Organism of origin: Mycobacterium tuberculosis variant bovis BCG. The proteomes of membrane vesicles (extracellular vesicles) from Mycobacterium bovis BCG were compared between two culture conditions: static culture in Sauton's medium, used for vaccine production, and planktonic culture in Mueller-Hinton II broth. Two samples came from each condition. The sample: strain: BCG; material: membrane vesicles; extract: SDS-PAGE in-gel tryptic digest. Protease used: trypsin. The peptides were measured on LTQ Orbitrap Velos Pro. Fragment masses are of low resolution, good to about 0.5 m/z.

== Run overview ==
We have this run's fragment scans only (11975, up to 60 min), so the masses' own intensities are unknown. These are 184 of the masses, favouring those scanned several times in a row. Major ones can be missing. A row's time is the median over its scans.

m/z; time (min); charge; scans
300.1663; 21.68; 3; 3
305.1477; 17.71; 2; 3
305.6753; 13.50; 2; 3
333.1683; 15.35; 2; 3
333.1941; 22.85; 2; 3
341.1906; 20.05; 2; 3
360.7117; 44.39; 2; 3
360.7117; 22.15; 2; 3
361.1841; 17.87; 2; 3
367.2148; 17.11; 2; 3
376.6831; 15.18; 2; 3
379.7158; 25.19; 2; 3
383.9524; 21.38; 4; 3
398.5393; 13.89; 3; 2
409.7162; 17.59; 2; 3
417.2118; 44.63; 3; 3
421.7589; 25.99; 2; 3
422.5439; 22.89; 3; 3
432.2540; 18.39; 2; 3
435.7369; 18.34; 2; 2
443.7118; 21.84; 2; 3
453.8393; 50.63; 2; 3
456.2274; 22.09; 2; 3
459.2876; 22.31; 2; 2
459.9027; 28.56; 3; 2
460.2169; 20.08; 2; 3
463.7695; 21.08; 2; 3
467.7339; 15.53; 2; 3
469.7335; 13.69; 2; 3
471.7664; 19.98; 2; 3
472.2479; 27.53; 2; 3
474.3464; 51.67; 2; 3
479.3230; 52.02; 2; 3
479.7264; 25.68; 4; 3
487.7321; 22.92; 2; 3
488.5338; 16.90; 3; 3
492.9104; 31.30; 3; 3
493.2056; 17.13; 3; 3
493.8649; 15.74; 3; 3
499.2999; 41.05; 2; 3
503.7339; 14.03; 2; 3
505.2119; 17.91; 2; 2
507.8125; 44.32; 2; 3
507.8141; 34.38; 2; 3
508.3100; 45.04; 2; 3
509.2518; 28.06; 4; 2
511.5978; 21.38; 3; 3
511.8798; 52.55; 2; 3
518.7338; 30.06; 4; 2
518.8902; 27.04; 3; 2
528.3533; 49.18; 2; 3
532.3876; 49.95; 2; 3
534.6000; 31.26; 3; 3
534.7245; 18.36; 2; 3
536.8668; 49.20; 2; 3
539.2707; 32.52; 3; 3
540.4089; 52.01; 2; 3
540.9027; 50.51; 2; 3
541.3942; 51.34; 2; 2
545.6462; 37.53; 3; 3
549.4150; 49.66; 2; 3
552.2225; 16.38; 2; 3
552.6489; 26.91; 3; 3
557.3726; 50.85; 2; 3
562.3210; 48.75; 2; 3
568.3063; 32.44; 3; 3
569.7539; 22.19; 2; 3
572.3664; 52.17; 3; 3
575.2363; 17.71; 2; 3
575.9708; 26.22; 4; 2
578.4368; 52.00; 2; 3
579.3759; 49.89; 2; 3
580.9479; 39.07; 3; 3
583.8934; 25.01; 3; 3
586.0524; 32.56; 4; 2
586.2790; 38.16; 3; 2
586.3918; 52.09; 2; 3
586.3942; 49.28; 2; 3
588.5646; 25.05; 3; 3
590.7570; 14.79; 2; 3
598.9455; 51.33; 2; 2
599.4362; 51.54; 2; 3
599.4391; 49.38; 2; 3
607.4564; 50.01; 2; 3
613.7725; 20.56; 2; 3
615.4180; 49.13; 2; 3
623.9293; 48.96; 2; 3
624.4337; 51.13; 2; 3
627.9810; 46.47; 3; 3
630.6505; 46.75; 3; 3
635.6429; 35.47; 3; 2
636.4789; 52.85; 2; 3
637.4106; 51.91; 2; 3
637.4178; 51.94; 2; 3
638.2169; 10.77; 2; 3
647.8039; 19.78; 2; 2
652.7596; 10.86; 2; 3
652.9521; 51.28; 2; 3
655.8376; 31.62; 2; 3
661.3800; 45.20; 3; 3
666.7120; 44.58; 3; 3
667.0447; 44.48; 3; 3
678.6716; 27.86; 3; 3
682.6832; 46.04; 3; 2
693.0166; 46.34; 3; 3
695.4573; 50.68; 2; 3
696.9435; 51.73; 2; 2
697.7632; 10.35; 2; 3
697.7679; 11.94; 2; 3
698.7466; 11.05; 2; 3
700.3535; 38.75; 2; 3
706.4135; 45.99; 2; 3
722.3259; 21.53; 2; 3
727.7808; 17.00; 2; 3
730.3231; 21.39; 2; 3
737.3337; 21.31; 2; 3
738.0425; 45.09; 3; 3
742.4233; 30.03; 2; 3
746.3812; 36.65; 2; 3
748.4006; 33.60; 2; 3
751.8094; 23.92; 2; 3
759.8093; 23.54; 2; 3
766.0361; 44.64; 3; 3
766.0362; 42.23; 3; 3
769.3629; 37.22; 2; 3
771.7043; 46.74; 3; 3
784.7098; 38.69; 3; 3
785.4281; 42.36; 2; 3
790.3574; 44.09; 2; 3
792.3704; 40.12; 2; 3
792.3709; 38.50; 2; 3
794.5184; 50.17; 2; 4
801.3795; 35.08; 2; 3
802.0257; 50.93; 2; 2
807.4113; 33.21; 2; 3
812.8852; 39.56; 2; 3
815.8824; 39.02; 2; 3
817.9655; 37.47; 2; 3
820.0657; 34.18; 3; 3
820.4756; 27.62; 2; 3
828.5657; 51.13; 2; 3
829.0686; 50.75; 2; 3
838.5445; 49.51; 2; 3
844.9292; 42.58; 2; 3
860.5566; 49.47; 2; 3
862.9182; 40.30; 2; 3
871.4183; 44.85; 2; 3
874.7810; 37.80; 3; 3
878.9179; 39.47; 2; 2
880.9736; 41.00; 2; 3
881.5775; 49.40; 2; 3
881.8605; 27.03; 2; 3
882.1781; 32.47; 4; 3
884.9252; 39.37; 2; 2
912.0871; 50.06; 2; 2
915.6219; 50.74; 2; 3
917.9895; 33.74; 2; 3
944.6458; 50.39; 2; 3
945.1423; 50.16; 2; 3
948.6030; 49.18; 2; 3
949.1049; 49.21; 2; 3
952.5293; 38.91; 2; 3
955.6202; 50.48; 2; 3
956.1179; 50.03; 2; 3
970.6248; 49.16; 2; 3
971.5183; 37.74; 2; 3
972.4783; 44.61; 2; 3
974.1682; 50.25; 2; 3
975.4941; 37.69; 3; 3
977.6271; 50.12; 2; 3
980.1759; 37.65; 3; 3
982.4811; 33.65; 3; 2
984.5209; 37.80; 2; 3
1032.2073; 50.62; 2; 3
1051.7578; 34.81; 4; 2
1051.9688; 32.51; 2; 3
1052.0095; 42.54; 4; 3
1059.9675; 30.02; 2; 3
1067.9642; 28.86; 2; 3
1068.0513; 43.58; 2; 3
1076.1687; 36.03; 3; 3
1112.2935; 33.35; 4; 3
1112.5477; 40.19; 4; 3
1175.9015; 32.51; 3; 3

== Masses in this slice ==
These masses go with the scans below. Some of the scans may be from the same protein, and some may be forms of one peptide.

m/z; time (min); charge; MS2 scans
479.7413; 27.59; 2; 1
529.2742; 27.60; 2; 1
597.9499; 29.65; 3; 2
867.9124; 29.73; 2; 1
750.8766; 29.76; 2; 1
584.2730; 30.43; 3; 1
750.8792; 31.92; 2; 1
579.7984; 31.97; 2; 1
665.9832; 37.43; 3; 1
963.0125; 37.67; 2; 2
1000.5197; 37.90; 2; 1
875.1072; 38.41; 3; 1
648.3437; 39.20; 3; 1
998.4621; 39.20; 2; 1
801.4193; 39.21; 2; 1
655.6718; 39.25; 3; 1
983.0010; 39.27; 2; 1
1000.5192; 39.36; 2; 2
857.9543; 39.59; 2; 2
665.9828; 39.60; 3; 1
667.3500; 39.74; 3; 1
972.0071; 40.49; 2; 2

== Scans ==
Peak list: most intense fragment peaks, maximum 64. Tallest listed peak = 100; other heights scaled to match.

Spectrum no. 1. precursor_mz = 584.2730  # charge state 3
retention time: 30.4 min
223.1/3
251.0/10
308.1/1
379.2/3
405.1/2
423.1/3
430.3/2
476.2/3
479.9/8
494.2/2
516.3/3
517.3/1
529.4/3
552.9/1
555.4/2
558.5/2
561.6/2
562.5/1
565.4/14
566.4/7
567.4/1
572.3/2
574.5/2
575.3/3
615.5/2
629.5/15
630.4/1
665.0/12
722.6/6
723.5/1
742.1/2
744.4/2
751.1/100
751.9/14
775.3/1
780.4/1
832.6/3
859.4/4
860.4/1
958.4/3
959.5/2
Fragment matches: {"379.2": "y3", "516.3": "y4", "859.4": "y7", "430.3": "y7^2", "958.4": "y8", "479.9": "y8^2", "529.4": "y9^2", "629.5": "y11^2", "665.0": "y12^2", "722.6": "y13^2", "751.1": "y14^2", "832.6": "y15^2", "251.0": "b2", "423.1": "b4", "494.2": "b5", "742.1": "y14-H2O^2", "476.2": "b5-H2O", "575.3": "b6-H2O", "223.1": "a2", "517.3": "y4 iso1", "860.4": "y7 iso1", "959.5": "y8 iso1"}
Candidates:
1) SM(+31.99)GDAVTVVDEVHGFR (fairly high)
Protein: Dye-decolorizing peroxidase (dyp, I6Y4U9)

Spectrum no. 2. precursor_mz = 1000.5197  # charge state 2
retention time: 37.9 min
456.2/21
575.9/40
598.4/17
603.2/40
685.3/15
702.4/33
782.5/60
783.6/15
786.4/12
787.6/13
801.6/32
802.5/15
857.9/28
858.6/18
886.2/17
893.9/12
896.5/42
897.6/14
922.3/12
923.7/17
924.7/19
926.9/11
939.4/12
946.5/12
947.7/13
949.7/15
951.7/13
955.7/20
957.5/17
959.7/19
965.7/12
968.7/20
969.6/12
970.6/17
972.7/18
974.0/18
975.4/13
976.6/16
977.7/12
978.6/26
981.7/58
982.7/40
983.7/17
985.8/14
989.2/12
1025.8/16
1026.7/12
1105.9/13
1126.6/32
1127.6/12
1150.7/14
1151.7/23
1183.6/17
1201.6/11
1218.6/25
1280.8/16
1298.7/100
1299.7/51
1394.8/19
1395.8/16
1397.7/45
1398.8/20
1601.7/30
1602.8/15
Fragment matches: {"598.4": "y6", "685.3": "y7", "782.5": "y8", "896.5": "y9", "1126.6": "y11", "1183.6": "y12", "1298.7": "y13", "1397.7": "y14", "1601.7": "y16", "801.6": "y16^2", "456.2": "b4", "603.2": "b5", "702.4": "b6", "975.4": "b9", "1218.6": "b11", "957.5": "b9-H2O", "1201.6": "b11-NH3", "783.6": "y8 iso1", "897.6": "y9 iso1", "1127.6": "y11 iso1", "1299.7": "y13 iso1", "1398.8": "y14 iso1", "1602.8": "y16 iso1"}
Candidates:
1) (+57.02)-DLLGFVDGTENPSGPIAIK (medium)
2) D(+57.02)LLGFVDGTENPSGPIAIK (very low)
Protein: Dye-decolorizing peroxidase (dyp, I6Y4U9), if the peptide is right

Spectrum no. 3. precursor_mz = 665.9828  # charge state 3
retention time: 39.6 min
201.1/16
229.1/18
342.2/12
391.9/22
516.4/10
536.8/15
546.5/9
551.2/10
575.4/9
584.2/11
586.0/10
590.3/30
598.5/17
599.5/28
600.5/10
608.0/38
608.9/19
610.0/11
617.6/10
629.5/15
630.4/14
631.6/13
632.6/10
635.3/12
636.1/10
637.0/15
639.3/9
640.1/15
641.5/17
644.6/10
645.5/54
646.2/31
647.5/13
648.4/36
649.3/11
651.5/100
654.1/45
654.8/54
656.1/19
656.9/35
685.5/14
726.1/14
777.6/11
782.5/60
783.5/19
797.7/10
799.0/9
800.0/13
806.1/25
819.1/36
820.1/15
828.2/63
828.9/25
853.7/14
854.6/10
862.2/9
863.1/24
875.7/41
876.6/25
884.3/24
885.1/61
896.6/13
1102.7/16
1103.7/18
Fragment matches: {"598.5": "y6", "685.5": "y7", "782.5": "y8", "391.9": "y8^2", "896.6": "y9", "590.3": "y11^2", "726.1": "y14^2", "828.2": "y16^2", "884.3": "y17^2", "229.1": "b2", "342.2": "b3", "546.5": "b5", "645.5": "b6", "608.0": "b11^2", "647.5": "b12-H2O^2", "201.1": "a2", "783.5": "y8 iso1"}
Candidates:
1) DLLGFVDGTENPSGPIAIK with an iron(III) ion in place of three protons (+52.911 Da); the site is not settled (fairly high)
Protein: Dye-decolorizing peroxidase (dyp, I6Y4U9)

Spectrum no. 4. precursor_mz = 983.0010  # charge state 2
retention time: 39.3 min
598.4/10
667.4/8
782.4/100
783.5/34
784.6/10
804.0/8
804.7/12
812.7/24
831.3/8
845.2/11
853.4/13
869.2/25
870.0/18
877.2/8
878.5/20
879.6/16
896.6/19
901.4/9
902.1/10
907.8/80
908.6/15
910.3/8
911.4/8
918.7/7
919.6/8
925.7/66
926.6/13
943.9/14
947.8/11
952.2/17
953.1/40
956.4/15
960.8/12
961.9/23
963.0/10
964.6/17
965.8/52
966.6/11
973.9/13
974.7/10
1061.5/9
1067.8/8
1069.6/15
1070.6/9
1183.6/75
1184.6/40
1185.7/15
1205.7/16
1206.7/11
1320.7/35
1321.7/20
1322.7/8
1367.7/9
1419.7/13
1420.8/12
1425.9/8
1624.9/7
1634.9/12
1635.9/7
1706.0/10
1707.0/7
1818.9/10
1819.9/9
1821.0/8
Fragment matches: -
Candidates: unassigned

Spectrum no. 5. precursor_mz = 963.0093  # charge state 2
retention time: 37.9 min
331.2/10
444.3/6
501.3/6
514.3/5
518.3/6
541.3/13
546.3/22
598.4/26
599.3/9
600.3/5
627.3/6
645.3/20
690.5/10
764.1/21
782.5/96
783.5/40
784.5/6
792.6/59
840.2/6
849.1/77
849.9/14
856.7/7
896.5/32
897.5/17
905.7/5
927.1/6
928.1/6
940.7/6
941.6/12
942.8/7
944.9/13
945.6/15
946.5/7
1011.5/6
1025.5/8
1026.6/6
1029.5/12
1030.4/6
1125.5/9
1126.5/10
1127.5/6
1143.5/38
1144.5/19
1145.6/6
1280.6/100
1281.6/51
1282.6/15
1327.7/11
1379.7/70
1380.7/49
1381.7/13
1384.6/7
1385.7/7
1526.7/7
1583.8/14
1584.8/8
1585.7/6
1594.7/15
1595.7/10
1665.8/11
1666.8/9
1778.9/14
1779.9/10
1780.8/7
Relative to scan 3, the neutral mass is about 70.92 Da lighter. Recurring here: scan 3's b5, b6, y6, y8 and y9. Shifted by that mass, divided by the ion's charge: that scan's y14^2 to 690.5, y16^2 to 792.6, y17^2 to 849.1.
Fragment matches: {"331.2": "y3", "444.3": "y4", "541.3": "y5", "598.4": "y6", "782.5": "y8", "896.5": "y9", "1025.5": "y10", "1280.6": "y13", "1379.7": "y14", "690.5": "y14^2", "1526.7": "y15", "764.1": "y15^2", "1583.8": "y16", "792.6": "y16^2", "849.1": "y17^2", "905.7": "y18^2", "546.3": "b5", "645.3": "b6", "1029.5": "b10", "1143.5": "b11", "1327.7": "b13", "1384.6": "b14", "1594.7": "b16", "1665.8": "b17", "1778.9": "b18", "627.3": "b6-H2O", "1011.5": "b10-H2O", "1125.5": "b11-H2O", "1126.5": "b11-NH3", "518.3": "a5", "599.3": "y6 iso1", "783.5": "y8 iso1", "897.5": "y9 iso1", "1030.4": "b10 iso1", "1127.5": "b11-NH3 iso1", "1144.5": "b11 iso1", "1281.6": "y13 iso1", "1380.7": "y14 iso1", "1385.7": "b14 iso1", "1584.8": "y16 iso1", "1595.7": "b16 iso1", "1666.8": "b17 iso1", "1779.9": "b18 iso1"}
Candidates:
1) DLLGFVDGT(-18.01)ENPSGPIAIK (low)
2) DLLGFVD(-18.01)GTENPSGPIAIK (very low)
Protein: Dye-decolorizing peroxidase (dyp, I6Y4U9)

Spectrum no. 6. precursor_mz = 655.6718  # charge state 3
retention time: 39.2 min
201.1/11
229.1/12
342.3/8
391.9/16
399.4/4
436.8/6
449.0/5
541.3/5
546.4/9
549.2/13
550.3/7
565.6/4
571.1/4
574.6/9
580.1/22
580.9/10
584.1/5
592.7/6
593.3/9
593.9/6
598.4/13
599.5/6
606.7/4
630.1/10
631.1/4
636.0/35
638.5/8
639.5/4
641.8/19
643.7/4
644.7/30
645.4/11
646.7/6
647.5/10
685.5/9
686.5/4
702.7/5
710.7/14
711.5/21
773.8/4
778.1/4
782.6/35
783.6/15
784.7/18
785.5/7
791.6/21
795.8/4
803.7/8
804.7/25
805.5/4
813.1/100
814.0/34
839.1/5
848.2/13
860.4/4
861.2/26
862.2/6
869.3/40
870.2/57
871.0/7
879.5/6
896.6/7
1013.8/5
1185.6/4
Relative to scan 3, this peptide measures about 30.93 Da lighter. Shared peaks include scan 3's b2, b3, b5, y6, y7, y8 and y9. Shifted by that mass, divided by the ion's charge: that scan's y14^2 to 710.7, y17^2 to 869.3.
Fragment matches: {"541.3": "y5", "598.4": "y6", "685.5": "y7", "782.6": "y8", "896.6": "y9", "449.0": "y9^2", "710.7": "y14^2", "869.3": "y17^2", "229.1": "b2", "342.3": "b3", "399.4": "b4", "546.4": "b5", "803.7": "y16-H2O^2", "201.1": "a2", "391.9": "y8^2 or b7^2", "599.5": "y6 iso1", "686.5": "y7 iso1", "783.6": "y8 iso1"}
Candidates:
1) DLLGFVDGTENPSGPIAIK + a sodium ion in place of a proton (+21.982 Da) (site open) (fairly high)
Protein: Dye-decolorizing peroxidase (dyp, I6Y4U9)

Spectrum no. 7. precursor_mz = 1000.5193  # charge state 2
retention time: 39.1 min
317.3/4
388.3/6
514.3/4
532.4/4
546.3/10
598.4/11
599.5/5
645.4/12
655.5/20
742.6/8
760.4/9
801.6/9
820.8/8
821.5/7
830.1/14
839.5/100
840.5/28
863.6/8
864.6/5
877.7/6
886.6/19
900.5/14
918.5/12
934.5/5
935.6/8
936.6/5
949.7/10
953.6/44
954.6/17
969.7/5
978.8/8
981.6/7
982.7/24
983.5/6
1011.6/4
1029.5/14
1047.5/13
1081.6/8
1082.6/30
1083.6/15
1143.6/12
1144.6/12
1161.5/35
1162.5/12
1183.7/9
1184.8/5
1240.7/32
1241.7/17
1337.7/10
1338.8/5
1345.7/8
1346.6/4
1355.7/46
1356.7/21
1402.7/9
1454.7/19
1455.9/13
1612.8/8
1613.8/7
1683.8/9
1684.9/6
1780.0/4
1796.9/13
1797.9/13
Fragment matches: -
Candidates: unknown

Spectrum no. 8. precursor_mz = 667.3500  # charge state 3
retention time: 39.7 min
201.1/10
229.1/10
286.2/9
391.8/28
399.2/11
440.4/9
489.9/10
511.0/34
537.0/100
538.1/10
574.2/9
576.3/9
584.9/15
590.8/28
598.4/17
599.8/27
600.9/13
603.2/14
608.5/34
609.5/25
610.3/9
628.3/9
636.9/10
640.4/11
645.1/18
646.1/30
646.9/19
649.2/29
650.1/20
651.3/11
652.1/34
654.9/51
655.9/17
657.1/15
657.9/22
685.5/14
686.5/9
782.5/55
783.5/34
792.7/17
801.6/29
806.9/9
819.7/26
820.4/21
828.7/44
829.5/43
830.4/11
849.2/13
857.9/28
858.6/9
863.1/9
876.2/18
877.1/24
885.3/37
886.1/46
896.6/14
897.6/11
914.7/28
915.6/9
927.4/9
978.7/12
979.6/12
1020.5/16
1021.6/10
Fragment matches: {"598.4": "y6", "685.5": "y7", "782.5": "y8", "896.6": "y9", "801.6": "y16^2", "857.9": "y17^2", "914.7": "y18^2", "286.2": "b2", "399.2": "b3", "603.2": "b5", "783.5": "y8 iso1"}
Candidates:
1) (+57.02)-DLLGFVDGTENPSGPIAIK (very low)
2) D(+57.02)LLGFVDGTENPSGPIAIK (very low)
Protein: Dye-decolorizing peroxidase (dyp, I6Y4U9), if the peptide is right

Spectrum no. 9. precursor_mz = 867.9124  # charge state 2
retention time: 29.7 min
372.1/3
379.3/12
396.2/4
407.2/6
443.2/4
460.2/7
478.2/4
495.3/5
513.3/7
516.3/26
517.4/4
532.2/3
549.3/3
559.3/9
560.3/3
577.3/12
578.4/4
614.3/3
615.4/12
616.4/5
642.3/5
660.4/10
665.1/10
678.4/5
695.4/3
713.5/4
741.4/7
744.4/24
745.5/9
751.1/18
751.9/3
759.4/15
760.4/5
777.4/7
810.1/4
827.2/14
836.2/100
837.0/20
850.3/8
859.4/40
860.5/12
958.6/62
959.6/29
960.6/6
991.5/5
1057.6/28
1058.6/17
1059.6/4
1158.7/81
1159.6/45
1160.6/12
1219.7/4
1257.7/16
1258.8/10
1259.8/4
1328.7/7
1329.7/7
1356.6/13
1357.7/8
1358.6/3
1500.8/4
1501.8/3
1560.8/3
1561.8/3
Against scan 1, this peptide measures about 15.99 Da lighter. The peaks in common include that scan's y3, y4, y8, y12^2 and y14^2. Moved by the same mass: that scan's b4 to 407.2, b5 to 478.2.
Fragment matches: {"379.3": "y3", "516.3": "y4", "615.4": "y5", "744.4": "y6", "958.6": "y8", "1057.6": "y9", "1158.7": "y10", "1257.7": "y11", "1328.7": "y12", "665.1": "y12^2", "1500.8": "y14", "751.1": "y14^2", "407.2": "b4", "478.2": "b5", "577.3": "b6", "678.4": "b7", "777.4": "b8", "991.5": "b10", "1219.7": "b12", "1356.6": "b13", "1560.8": "b15", "460.2": "b5-H2O", "559.3": "b6-H2O", "660.4": "b7-H2O", "759.4": "b8-H2O", "549.3": "a6", "517.4": "y4 iso1", "578.4": "b6 iso1", "616.4": "y5 iso1", "745.5": "y6 iso1", "760.4": "b8-H2O iso1", "959.6": "y8 iso1", "1058.6": "y9 iso1", "1159.6": "y10 iso1", "1258.8": "y11 iso1", "1329.7": "y12 iso1", "1357.7": "b13 iso1", "1501.8": "y14 iso1", "1561.8": "b15 iso1"}
Candidates:
1) SM(+15.99)GDAVTVVDEVHGFR (high)
Protein: Dye-decolorizing peroxidase (dyp, I6Y4U9)

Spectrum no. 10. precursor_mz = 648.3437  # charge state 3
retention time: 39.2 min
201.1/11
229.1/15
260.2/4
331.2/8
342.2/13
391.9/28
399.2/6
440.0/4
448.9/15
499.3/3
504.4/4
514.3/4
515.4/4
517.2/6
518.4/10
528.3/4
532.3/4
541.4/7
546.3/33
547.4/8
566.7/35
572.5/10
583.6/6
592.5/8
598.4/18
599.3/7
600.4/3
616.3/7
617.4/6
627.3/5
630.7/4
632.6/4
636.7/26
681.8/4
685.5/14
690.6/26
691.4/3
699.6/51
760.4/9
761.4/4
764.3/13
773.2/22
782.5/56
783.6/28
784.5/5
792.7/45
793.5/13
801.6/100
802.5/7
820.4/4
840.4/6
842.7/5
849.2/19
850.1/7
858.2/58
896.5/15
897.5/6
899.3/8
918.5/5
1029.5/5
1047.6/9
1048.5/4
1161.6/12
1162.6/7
Compared with scan 6, the neutral mass is about 21.98 Da lighter. The peaks in common include scan 6's b4, b5, y5, y6, y7, y8, y9 and y9^2. Moved by the same mass, divided by the ion's charge: scan 6's y14^2 to 699.6, y17^2 to 858.2.
Fragment matches: {"260.2": "y2", "331.2": "y3", "541.4": "y5", "598.4": "y6", "685.5": "y7", "782.5": "y8", "391.9": "y8^2", "896.5": "y9", "448.9": "y9^2", "592.5": "y12^2", "699.6": "y14^2", "773.2": "y15^2", "801.6": "y16^2", "858.2": "y17^2", "229.1": "b2", "342.2": "b3", "399.2": "b4", "546.3": "b5", "760.4": "b7", "918.5": "b9", "1047.6": "b10", "1161.6": "b11", "899.3": "b18^2", "504.4": "y10-H2O^2", "690.6": "y14-H2O^2", "528.3": "b5-H2O", "627.3": "b6-H2O", "1029.5": "b10-H2O", "515.4": "b10-H2O^2", "572.5": "b11-H2O^2", "201.1": "a2", "518.4": "a5", "547.4": "b5 iso1", "599.3": "y6 iso1", "761.4": "b7 iso1", "783.6": "y8 iso1", "897.5": "y9 iso1", "1048.5": "b10 iso1", "1162.6": "b11 iso1"}
Candidates:
1) DLLGFVDGTENPSGPIAIK (high)
Protein: Dye-decolorizing peroxidase (dyp, I6Y4U9)

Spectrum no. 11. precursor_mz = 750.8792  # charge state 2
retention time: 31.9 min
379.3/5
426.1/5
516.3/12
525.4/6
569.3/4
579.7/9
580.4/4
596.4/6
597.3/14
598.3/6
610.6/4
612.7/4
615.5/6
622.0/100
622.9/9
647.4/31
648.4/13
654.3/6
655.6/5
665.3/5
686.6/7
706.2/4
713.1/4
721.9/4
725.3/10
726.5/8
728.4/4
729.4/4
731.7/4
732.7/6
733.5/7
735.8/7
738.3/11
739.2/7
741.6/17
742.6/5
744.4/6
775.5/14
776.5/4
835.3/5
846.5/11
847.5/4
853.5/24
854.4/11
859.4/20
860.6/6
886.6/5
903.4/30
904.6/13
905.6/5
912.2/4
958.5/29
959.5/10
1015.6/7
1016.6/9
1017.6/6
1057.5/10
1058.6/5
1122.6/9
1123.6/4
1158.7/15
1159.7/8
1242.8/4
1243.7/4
Relative to scan 9, this peptide measures about 234.07 Da lighter. The peaks in common include scan 9's y3, y4, y5, y6, y8, y9 and y10. Moved by the same mass: that scan's b13 to 1122.6 (b11 here).
Fragment matches: {"379.3": "y3", "516.3": "y4", "615.5": "y5", "744.4": "y6", "859.4": "y7", "958.5": "y8", "1057.5": "y9", "1158.7": "y10", "886.6": "b9", "1122.6": "b11", "597.3": "y5-H2O", "525.4": "b6-H2O", "729.4": "a8", "860.6": "y7 iso1", "959.5": "y8 iso1", "1058.6": "y9 iso1", "1123.6": "b11 iso1", "1159.7": "y10 iso1"}
Candidates:
1) GDAVTVVDEVHGFR (high)
Protein: Dye-decolorizing peroxidase (dyp, I6Y4U9)

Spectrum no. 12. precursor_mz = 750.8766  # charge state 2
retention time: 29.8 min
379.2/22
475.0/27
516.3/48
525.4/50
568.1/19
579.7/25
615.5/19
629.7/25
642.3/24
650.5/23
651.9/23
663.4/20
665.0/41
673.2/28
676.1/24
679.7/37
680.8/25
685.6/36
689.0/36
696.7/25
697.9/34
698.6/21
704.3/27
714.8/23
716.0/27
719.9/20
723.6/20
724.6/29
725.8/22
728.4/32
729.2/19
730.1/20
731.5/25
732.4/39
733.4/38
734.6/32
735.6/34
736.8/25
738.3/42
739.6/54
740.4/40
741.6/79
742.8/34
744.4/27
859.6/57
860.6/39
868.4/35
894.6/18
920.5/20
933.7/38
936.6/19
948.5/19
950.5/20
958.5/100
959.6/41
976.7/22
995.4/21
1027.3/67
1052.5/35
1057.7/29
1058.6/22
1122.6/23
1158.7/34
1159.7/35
The same precursor as scan 11, but 2 min earlier. Shared peaks include scan 11's y3, y4, y5, y6, y7, y8, y9 and y10.
Fragment matches: {"379.2": "y3", "516.3": "y4", "615.5": "y5", "744.4": "y6", "859.6": "y7", "958.5": "y8", "1057.7": "y9", "1158.7": "y10", "629.7": "y11^2", "665.0": "y12^2", "642.3": "b7", "1122.6": "b11", "525.4": "b6-H2O", "741.6": "precursor-H2O^2", "860.6": "y7 iso1", "959.6": "y8 iso1", "1058.6": "y9 iso1"}
Candidates:
1) GDAVTVVDEVHGFR (high)
Protein: Dye-decolorizing peroxidase (dyp, I6Y4U9)

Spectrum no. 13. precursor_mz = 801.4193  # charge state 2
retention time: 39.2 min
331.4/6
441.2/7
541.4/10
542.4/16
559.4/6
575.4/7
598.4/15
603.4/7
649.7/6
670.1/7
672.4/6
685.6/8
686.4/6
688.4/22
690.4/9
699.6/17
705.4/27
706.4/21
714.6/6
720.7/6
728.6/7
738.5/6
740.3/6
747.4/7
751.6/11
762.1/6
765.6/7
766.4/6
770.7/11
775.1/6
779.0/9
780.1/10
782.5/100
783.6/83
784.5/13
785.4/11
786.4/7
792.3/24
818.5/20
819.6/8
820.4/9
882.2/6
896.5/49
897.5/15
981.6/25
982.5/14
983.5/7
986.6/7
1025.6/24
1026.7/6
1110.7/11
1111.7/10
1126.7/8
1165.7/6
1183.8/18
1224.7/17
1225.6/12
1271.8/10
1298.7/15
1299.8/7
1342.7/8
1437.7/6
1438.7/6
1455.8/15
Relative to scan 10, the neutral mass is about 341.19 Da lighter. Shared peaks include that scan's y3, y5, y6, y7, y8, y9 and y14^2. Moved by the same mass: that scan's b10 to 706.4 (b7 here), b11 to 820.4 (b8 here).
Fragment matches: {"331.4": "y3", "541.4": "y5", "598.4": "y6", "685.6": "y7", "782.5": "y8", "896.5": "y9", "1025.6": "y10", "1126.7": "y11", "1183.8": "y12", "1298.7": "y13", "699.6": "y14^2", "706.4": "b7", "820.4": "b8", "1342.7": "b14", "1455.8": "b15", "765.6": "y8-NH3", "1165.7": "y12-H2O", "690.4": "y14-H2O^2", "559.4": "b6-H2O", "688.4": "b7-H2O", "1437.7": "b15-H2O", "897.5": "y9 iso1", "1026.7": "y10 iso1", "1299.8": "y13 iso1"}
Candidates:
1) GFVDGTENPSGPIAIK (high)
Protein: Dye-decolorizing peroxidase (dyp, I6Y4U9)

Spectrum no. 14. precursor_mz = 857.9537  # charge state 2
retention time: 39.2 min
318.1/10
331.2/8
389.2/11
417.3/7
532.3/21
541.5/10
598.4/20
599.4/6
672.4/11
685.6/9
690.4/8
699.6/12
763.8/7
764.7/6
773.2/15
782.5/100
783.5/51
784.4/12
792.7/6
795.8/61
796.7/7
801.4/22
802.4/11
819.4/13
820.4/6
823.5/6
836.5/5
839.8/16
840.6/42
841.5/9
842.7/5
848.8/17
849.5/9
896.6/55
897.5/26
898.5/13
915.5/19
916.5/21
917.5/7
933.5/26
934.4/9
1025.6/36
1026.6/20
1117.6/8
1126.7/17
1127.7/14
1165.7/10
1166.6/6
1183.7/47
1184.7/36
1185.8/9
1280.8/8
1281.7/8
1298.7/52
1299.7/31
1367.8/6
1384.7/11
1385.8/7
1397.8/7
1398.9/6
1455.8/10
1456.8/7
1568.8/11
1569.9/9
Against scan 13, this peptide measures about 113.07 Da heavier. Shared peaks include that scan's y7, y8, y9, y10, y11, y12, y13 and y14^2. Moved by the same mass: that scan's b7 to 819.4 (b8 here), b8 to 933.5 (b9 here), b14 to 1455.8 (b15 here), b15 to 1568.8 (b16 here).
Fragment matches: {"331.2": "y3", "541.5": "y5", "598.4": "y6", "685.6": "y7", "782.5": "y8", "896.6": "y9", "1025.6": "y10", "1126.7": "y11", "1183.7": "y12", "1298.7": "y13", "1397.8": "y14", "699.6": "y14^2", "773.2": "y15^2", "318.1": "b3", "417.3": "b4", "532.3": "b5", "690.4": "b7", "819.4": "b8", "933.5": "b9", "1117.6": "b11", "1384.7": "b14", "1455.8": "b15", "1568.8": "b16", "1165.7": "y12-H2O", "792.7": "y16-H2O^2", "672.4": "b7-H2O", "915.5": "b9-H2O", "916.5": "b9-NH3", "1367.8": "b14-NH3", "389.2": "a4", "801.4": "b8-H2O or y16^2", "848.8": "precursor-H2O^2", "599.4": "y6 iso1", "783.5": "y8 iso1", "820.4": "b8 iso1", "897.5": "y9 iso1", "917.5": "b9-NH3 iso1", "934.4": "b9 iso1", "1026.6": "y10 iso1", "1127.7": "y11 iso1", "1184.7": "y12 iso1", "1299.7": "y13 iso1", "1385.8": "b14 iso1", "1398.9": "y14 iso1", "1456.8": "b15 iso1", "1569.9": "b16 iso1"}
Candidates:
1) LGFVDGTENPSGPIAIK (high)
Protein: Dye-decolorizing peroxidase (dyp, I6Y4U9)

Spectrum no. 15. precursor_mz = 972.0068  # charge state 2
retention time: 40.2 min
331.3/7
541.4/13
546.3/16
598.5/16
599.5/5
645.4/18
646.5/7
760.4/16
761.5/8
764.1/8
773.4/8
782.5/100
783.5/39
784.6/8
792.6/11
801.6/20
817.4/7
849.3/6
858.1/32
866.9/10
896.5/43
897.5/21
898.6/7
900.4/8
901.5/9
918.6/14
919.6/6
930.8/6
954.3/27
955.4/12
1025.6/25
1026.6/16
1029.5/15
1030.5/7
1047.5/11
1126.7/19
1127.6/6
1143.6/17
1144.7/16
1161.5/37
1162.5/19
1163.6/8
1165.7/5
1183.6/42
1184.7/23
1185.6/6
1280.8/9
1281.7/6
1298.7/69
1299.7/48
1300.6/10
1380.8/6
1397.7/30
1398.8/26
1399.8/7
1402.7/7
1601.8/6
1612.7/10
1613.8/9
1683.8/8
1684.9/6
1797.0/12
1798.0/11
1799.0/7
Same neutral mass as scan 10, in a different charge state. Recurring here: scan 10's y3, y5, y6, y8, y9, y15^2, y16^2 and y17^2.
Fragment matches: {"331.3": "y3", "541.4": "y5", "598.5": "y6", "782.5": "y8", "896.5": "y9", "1025.6": "y10", "1126.7": "y11", "1183.6": "y12", "1298.7": "y13", "1397.7": "y14", "773.4": "y15^2", "1601.8": "y16", "801.6": "y16^2", "858.1": "y17^2", "546.3": "b5", "645.4": "b6", "760.4": "b7", "817.4": "b8", "918.6": "b9", "1047.5": "b10", "1161.5": "b11", "1402.7": "b14", "1612.7": "b16", "1683.8": "b17", "1797.0": "b18", "1165.7": "y12-H2O", "1380.8": "y14-NH3", "764.1": "y15-H2O^2", "792.6": "y16-H2O^2", "900.4": "b9-H2O", "1029.5": "b10-H2O", "1143.6": "b11-H2O", "599.5": "y6 iso1", "646.5": "b6 iso1", "761.5": "b7 iso1", "783.5": "y8 iso1", "897.5": "y9 iso1", "919.6": "b9 iso1", "1026.6": "y10 iso1", "1127.6": "y11 iso1", "1162.5": "b11 iso1", "1184.7": "y12 iso1", "1299.7": "y13 iso1", "1398.8": "y14 iso1", "1613.8": "b16 iso1", "1684.9": "b17 iso1", "1798.0": "b18 iso1"}
Candidates:
1) DLLGFVDGTENPSGPIAIK (high)
Protein: Dye-decolorizing peroxidase (dyp, I6Y4U9)

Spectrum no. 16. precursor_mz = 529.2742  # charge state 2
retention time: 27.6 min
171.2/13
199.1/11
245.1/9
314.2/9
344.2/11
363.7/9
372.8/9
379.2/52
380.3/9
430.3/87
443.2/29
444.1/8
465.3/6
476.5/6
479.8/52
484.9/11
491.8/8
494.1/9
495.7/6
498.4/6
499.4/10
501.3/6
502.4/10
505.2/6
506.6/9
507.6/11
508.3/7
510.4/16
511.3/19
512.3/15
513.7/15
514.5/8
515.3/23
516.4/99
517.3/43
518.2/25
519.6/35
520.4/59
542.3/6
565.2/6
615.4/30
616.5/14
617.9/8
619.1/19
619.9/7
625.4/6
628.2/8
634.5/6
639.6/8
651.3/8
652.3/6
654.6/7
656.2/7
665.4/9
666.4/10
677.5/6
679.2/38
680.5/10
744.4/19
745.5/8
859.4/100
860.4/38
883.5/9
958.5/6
Compared with scan 12, this peptide measures about 443.20 Da lighter. Shared peaks include scan 12's y3, y4, y5, y6, y7 and y8. Shifted by that mass: scan 12's b7 to 199.1 (b2 here).
Fragment matches: {"379.2": "y3", "516.4": "y4", "615.4": "y5", "744.4": "y6", "372.8": "y6^2", "859.4": "y7", "430.3": "y7^2", "958.5": "y8", "479.8": "y8^2", "199.1": "b2", "314.2": "b3", "443.2": "b4", "542.3": "b5", "883.5": "b8", "171.2": "a2", "651.3": "a6", "520.4": "precursor-H2O^2", "380.3": "y3 iso1", "444.1": "b4 iso1", "517.3": "y4 iso1", "616.5": "y5 iso1", "745.5": "y6 iso1", "860.4": "y7 iso1"}
Candidates:
1) VVDEVHGFR (high)
Protein: Dye-decolorizing peroxidase (dyp, I6Y4U9)

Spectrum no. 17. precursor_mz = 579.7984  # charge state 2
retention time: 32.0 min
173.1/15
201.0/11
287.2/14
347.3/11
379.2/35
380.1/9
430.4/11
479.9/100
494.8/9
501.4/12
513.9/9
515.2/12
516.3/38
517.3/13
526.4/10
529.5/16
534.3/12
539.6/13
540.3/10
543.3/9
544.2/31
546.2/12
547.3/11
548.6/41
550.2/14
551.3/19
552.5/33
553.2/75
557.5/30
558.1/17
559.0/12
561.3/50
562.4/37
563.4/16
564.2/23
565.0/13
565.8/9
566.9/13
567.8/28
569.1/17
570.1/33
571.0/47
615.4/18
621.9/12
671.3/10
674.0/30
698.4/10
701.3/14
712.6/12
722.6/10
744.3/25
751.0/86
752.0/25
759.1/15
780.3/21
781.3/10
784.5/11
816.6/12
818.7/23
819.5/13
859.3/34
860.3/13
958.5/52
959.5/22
Compared with scan 16, the neutral mass is about 101.05 Da heavier. The peaks in common include that scan's y3, y4, y5, y6, y7, y7^2, y8 and y8^2. Shifted by that mass: that scan's b4 to 544.2 (b5 here).
Fragment matches: {"379.2": "y3", "516.3": "y4", "615.4": "y5", "744.3": "y6", "859.3": "y7", "430.4": "y7^2", "958.5": "y8", "479.9": "y8^2", "529.5": "y9^2", "201.0": "b2", "544.2": "b5", "780.3": "b7", "173.1": "a2", "571.0": "precursor-H2O^2", "380.1": "y3 iso1", "517.3": "y4 iso1", "781.3": "b7 iso1", "860.3": "y7 iso1", "959.5": "y8 iso1"}
Candidates:
1) TVVDEVHGFR (high)
Protein: Dye-decolorizing peroxidase (dyp, I6Y4U9)

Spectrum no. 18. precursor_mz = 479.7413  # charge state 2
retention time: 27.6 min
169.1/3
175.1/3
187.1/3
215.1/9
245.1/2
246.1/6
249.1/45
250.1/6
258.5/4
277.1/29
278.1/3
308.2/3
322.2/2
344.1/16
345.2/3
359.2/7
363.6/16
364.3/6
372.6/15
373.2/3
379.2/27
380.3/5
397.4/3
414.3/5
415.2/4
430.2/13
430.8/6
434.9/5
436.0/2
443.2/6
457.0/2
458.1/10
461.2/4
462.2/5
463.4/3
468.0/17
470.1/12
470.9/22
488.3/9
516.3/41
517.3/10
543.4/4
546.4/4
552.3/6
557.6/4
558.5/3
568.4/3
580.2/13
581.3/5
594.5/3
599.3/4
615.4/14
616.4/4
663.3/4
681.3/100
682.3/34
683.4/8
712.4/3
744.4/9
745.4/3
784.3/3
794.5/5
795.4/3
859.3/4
Relative to scan 16, the neutral mass is about 99.07 Da lighter. The peaks in common include scan 16's y3, y4, y5, y6, y6^2, y7 and y7^2. Shifted by that mass: scan 16's b3 to 215.1 (b2 here), b4 to 344.1 (b3 here), b5 to 443.2 (b4 here), b8 to 784.3 (b7 here).
Fragment matches: {"175.1": "y1", "322.2": "y2", "379.2": "y3", "516.3": "y4", "615.4": "y5", "308.2": "y5^2", "744.4": "y6", "372.6": "y6^2", "859.3": "y7", "430.2": "y7^2", "215.1": "b2", "344.1": "b3", "443.2": "b4", "580.2": "b5", "784.3": "b7", "363.6": "y6-H2O^2", "187.1": "a2", "470.9": "precursor-H2O^2", "380.3": "y3 iso1", "517.3": "y4 iso1", "581.3": "b5 iso1", "616.4": "y5 iso1", "745.4": "y6 iso1"}
Candidates:
1) VDEVHGFR (high)
Protein: Dye-decolorizing peroxidase (dyp, I6Y4U9)

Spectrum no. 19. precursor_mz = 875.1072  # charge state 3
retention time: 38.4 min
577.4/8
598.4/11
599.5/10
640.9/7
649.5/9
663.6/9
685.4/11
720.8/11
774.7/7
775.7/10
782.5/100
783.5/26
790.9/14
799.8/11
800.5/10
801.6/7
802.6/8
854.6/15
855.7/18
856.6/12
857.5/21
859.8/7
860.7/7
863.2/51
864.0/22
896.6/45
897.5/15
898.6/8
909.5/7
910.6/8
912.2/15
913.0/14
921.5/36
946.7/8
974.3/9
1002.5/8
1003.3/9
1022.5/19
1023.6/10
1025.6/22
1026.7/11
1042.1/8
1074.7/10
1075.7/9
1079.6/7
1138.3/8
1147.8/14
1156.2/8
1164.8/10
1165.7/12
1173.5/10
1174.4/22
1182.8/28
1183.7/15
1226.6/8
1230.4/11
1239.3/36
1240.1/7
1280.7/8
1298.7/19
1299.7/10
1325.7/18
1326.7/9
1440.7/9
Relative to scan 10, the neutral mass is about 680.29 Da heavier. Shared peaks include that scan's y6, y7, y8 and y9. Shifted by that mass: that scan's b2 to 909.5 (b7 here), b3 to 1022.5 (b8 here), b4 to 1079.6 (b9 here), b5 to 1226.6 (b10 here), b7 to 1440.7 (b12 here).
Fragment matches: {"598.4": "y6", "685.4": "y7", "782.5": "y8", "896.6": "y9", "1025.6": "y10", "1298.7": "y13", "909.5": "b7", "1022.5": "b8", "1079.6": "b9", "1226.6": "b10", "1325.7": "b11", "663.6": "b11^2", "1440.7": "b12", "720.8": "b12^2", "921.5": "b16^2", "1042.1": "b19^2", "1182.8": "b22^2", "1280.7": "y13-H2O", "640.9": "y13-H2O^2", "783.5": "y8 iso1", "897.5": "y9 iso1", "1023.6": "b8 iso1", "1026.7": "y10 iso1", "1299.7": "y13 iso1", "1326.7": "b11 iso1"}
Candidates:
1) FFDN(+0.98)RDLLGFVDGTENPSGPIAIK (fairly high)
Protein: Dye-decolorizing peroxidase (dyp, I6Y4U9)

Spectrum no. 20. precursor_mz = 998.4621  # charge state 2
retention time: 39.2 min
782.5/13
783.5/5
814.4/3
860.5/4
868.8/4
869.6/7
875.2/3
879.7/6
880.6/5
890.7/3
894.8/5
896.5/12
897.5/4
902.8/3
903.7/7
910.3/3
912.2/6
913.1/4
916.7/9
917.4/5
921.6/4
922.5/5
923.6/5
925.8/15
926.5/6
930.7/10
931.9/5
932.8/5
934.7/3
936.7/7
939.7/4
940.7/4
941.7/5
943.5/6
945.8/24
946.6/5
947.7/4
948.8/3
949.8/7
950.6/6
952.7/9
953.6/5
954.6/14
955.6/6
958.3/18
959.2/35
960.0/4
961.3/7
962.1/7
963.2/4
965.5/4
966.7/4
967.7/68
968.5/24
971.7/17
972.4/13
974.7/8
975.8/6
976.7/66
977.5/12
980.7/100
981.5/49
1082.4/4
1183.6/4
Fragment matches: {"782.5": "y8", "896.5": "y9", "1183.6": "y12", "1082.4": "b10-H2O", "783.5": "y8 iso1", "897.5": "y9 iso1"}
Candidates:
1) DLLGFVDGTENPSGPIAIK, carrying an iron(III) ion in place of three protons (+52.911 Da) at an undetermined site (very low)
Protein: Dye-decolorizing peroxidase (dyp, I6Y4U9), if the peptide is right

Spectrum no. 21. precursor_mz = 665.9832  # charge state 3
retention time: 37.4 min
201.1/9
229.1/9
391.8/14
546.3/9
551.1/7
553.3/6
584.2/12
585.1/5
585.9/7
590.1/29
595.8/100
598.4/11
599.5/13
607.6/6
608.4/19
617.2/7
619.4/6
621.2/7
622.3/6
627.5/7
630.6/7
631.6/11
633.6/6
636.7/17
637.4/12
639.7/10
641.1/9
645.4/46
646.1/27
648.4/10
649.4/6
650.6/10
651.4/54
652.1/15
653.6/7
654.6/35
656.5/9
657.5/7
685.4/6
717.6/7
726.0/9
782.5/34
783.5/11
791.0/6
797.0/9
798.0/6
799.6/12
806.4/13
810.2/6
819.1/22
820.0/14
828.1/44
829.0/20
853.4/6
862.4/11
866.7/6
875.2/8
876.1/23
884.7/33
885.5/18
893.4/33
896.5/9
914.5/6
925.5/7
The same precursor as scan 3, but 2 min earlier. Shared peaks include scan 3's y7, y8, y8^2, y9, y11^2, y14^2, y16^2 and y17^2.
Fragment matches: {"598.4": "y6", "685.4": "y7", "782.5": "y8", "391.8": "y8^2", "896.5": "y9", "590.1": "y11^2", "726.0": "y14^2", "799.6": "y15^2", "828.1": "y16^2", "884.7": "y17^2", "229.1": "b2", "546.3": "b5", "645.4": "b6", "656.5": "b12^2", "925.5": "b18^2", "201.1": "a2", "783.5": "y8 iso1"}
Candidates:
1) DLLGFVDGTENPSGPIAIK with an iron(III) ion in place of three protons (+52.911 Da) (unlocalised) (fairly high)
Protein: Dye-decolorizing peroxidase (dyp, I6Y4U9)

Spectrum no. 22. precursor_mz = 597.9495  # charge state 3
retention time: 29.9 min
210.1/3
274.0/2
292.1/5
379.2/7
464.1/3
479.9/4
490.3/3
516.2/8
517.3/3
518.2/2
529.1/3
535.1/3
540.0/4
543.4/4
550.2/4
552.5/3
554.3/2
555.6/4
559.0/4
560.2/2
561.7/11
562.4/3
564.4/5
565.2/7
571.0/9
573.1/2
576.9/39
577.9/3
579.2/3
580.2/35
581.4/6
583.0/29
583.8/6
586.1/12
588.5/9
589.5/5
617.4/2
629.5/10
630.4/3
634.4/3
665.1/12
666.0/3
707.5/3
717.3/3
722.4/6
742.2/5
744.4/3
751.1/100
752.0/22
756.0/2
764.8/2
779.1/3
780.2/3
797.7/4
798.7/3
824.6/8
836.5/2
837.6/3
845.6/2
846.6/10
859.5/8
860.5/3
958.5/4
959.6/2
Relative to scan 9, the neutral mass is about 57.02 Da heavier. Shared peaks include scan 9's y3, y4, y6, y8, y12^2 and y14^2. Moved by the same mass: that scan's b4 to 464.1, b5 to 535.1, b6 to 634.4.
Fragment matches: {"379.2": "y3", "516.2": "y4", "744.4": "y6", "859.5": "y7", "958.5": "y8", "479.9": "y8^2", "580.2": "y10^2", "629.5": "y11^2", "665.1": "y12^2", "722.4": "y13^2", "751.1": "y14^2", "292.1": "b2", "464.1": "b4", "535.1": "b5", "634.4": "b6", "571.0": "y10-H2O^2", "717.3": "b7-H2O", "860.5": "y7 iso1", "959.6": "y8 iso1"}
Candidates:
1) (+57.02)-SM(+15.99)GDAVTVVDEVHGFR (medium)
Protein: Dye-decolorizing peroxidase (dyp, I6Y4U9), if the peptide is right

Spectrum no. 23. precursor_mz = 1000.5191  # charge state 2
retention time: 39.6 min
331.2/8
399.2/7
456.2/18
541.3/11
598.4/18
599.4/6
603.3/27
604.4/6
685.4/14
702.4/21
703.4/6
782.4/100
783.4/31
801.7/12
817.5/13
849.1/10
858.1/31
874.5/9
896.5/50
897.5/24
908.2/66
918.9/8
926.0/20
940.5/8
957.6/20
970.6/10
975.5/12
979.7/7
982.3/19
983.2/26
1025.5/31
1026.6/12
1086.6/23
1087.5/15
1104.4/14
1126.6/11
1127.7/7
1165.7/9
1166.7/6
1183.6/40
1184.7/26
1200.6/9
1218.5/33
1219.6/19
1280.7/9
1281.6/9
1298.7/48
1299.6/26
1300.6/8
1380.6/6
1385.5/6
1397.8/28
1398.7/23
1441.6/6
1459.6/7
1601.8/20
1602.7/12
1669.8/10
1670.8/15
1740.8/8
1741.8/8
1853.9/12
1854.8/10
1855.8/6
Against scan 10, this peptide measures about 57.01 Da heavier. The peaks in common include that scan's y3, y5, y6, y7, y8, y9, y16^2 and y17^2. Moved by the same mass: that scan's b3 to 399.2, b4 to 456.2, b5 to 603.3, b7 to 817.5, b9 to 975.5.
Fragment matches: {"331.2": "y3", "541.3": "y5", "598.4": "y6", "685.4": "y7", "782.4": "y8", "896.5": "y9", "1025.5": "y10", "1126.6": "y11", "1183.6": "y12", "1298.7": "y13", "1397.8": "y14", "1601.8": "y16", "801.7": "y16^2", "858.1": "y17^2", "399.2": "b3", "456.2": "b4", "603.3": "b5", "702.4": "b6", "817.5": "b7", "874.5": "b8", "975.5": "b9", "1104.4": "b10", "1218.5": "b11", "1459.6": "b14", "1669.8": "b16", "1740.8": "b17", "1853.9": "b18", "1165.7": "y12-H2O", "1280.7": "y13-H2O", "1380.6": "y14-NH3", "849.1": "y17-H2O^2", "1086.6": "b10-H2O", "1200.6": "b11-H2O", "1385.5": "b13-NH3", "1441.6": "b14-H2O", "599.4": "y6 iso1", "604.4": "b5 iso1", "703.4": "b6 iso1", "783.4": "y8 iso1", "897.5": "y9 iso1", "1026.6": "y10 iso1", "1087.5": "b10-H2O iso1", "1127.7": "y11 iso1", "1184.7": "y12 iso1", "1219.6": "b11 iso1", "1299.6": "y13 iso1", "1398.7": "y14 iso1", "1602.7": "y16 iso1", "1741.8": "b17 iso1", "1854.8": "b18 iso1"}
Candidates:
1) (+57.02)-DLLGFVDGTENPSGPIAIK (medium)
Protein: Dye-decolorizing peroxidase (dyp, I6Y4U9), if the peptide is right

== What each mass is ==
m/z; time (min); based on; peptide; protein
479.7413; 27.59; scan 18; VDEVHGFR; dyp
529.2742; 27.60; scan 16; VVDEVHGFR; dyp
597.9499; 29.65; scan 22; (+57.02)-SM(+15.99)GDAVTVVDEVHGFR (uncertain); dyp, if the peptide is right
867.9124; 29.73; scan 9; SM(+15.99)GDAVTVVDEVHGFR; dyp
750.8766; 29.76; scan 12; GDAVTVVDEVHGFR; dyp
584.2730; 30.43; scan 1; SM(+31.99)GDAVTVVDEVHGFR; dyp
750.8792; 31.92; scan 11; GDAVTVVDEVHGFR; dyp
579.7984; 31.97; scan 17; TVVDEVHGFR; dyp
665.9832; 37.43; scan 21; DLLGFVDGTENPSGPIAIK plus an iron(III) ion in place of three protons (+52.911 Da), site not determined; dyp
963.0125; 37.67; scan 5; DLLGFVDGT(-18.01)ENPSGPIAIK (site uncertain); dyp
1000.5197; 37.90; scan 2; (+57.02)-DLLGFVDGTENPSGPIAIK (uncertain); dyp, if the peptide is right
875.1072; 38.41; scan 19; FFDN(+0.98)RDLLGFVDGTENPSGPIAIK; dyp
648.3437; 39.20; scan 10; DLLGFVDGTENPSGPIAIK; dyp
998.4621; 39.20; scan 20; DLLGFVDGTENPSGPIAIK and an iron(III) ion in place of three protons (+52.911 Da), position not fixed by the fragments (only a guess); dyp, if the peptide is right
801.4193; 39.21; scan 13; GFVDGTENPSGPIAIK; dyp
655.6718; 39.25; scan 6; DLLGFVDGTENPSGPIAIK and a sodium ion in place of a proton (+21.982 Da), position not fixed by the fragments; dyp
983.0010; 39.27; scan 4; no label; -
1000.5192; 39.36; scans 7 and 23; (+57.02)-DLLGFVDGTENPSGPIAIK (uncertain); dyp, if the peptide is right
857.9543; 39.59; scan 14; LGFVDGTENPSGPIAIK; dyp
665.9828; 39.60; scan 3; DLLGFVDGTENPSGPIAIK with an iron(III) ion in place of three protons (+52.911 Da); the site is not settled; dyp
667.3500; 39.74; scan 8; (+57.02)-DLLGFVDGTENPSGPIAIK (only a guess); dyp, if the peptide is right
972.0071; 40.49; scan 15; DLLGFVDGTENPSGPIAIK; dyp

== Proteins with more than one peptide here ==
- Scans 1, 3, 5, 6, 9, 10, 11, 12, 13, 14, 15, 16, 17, 18, 19 and 21: 9 peptides of Dye-decolorizing peroxidase (dyp, I6Y4U9). These scans cover residues 122-161 of its 335 residues. Scans 2, 8, 20, 22 and 23 may belong here too.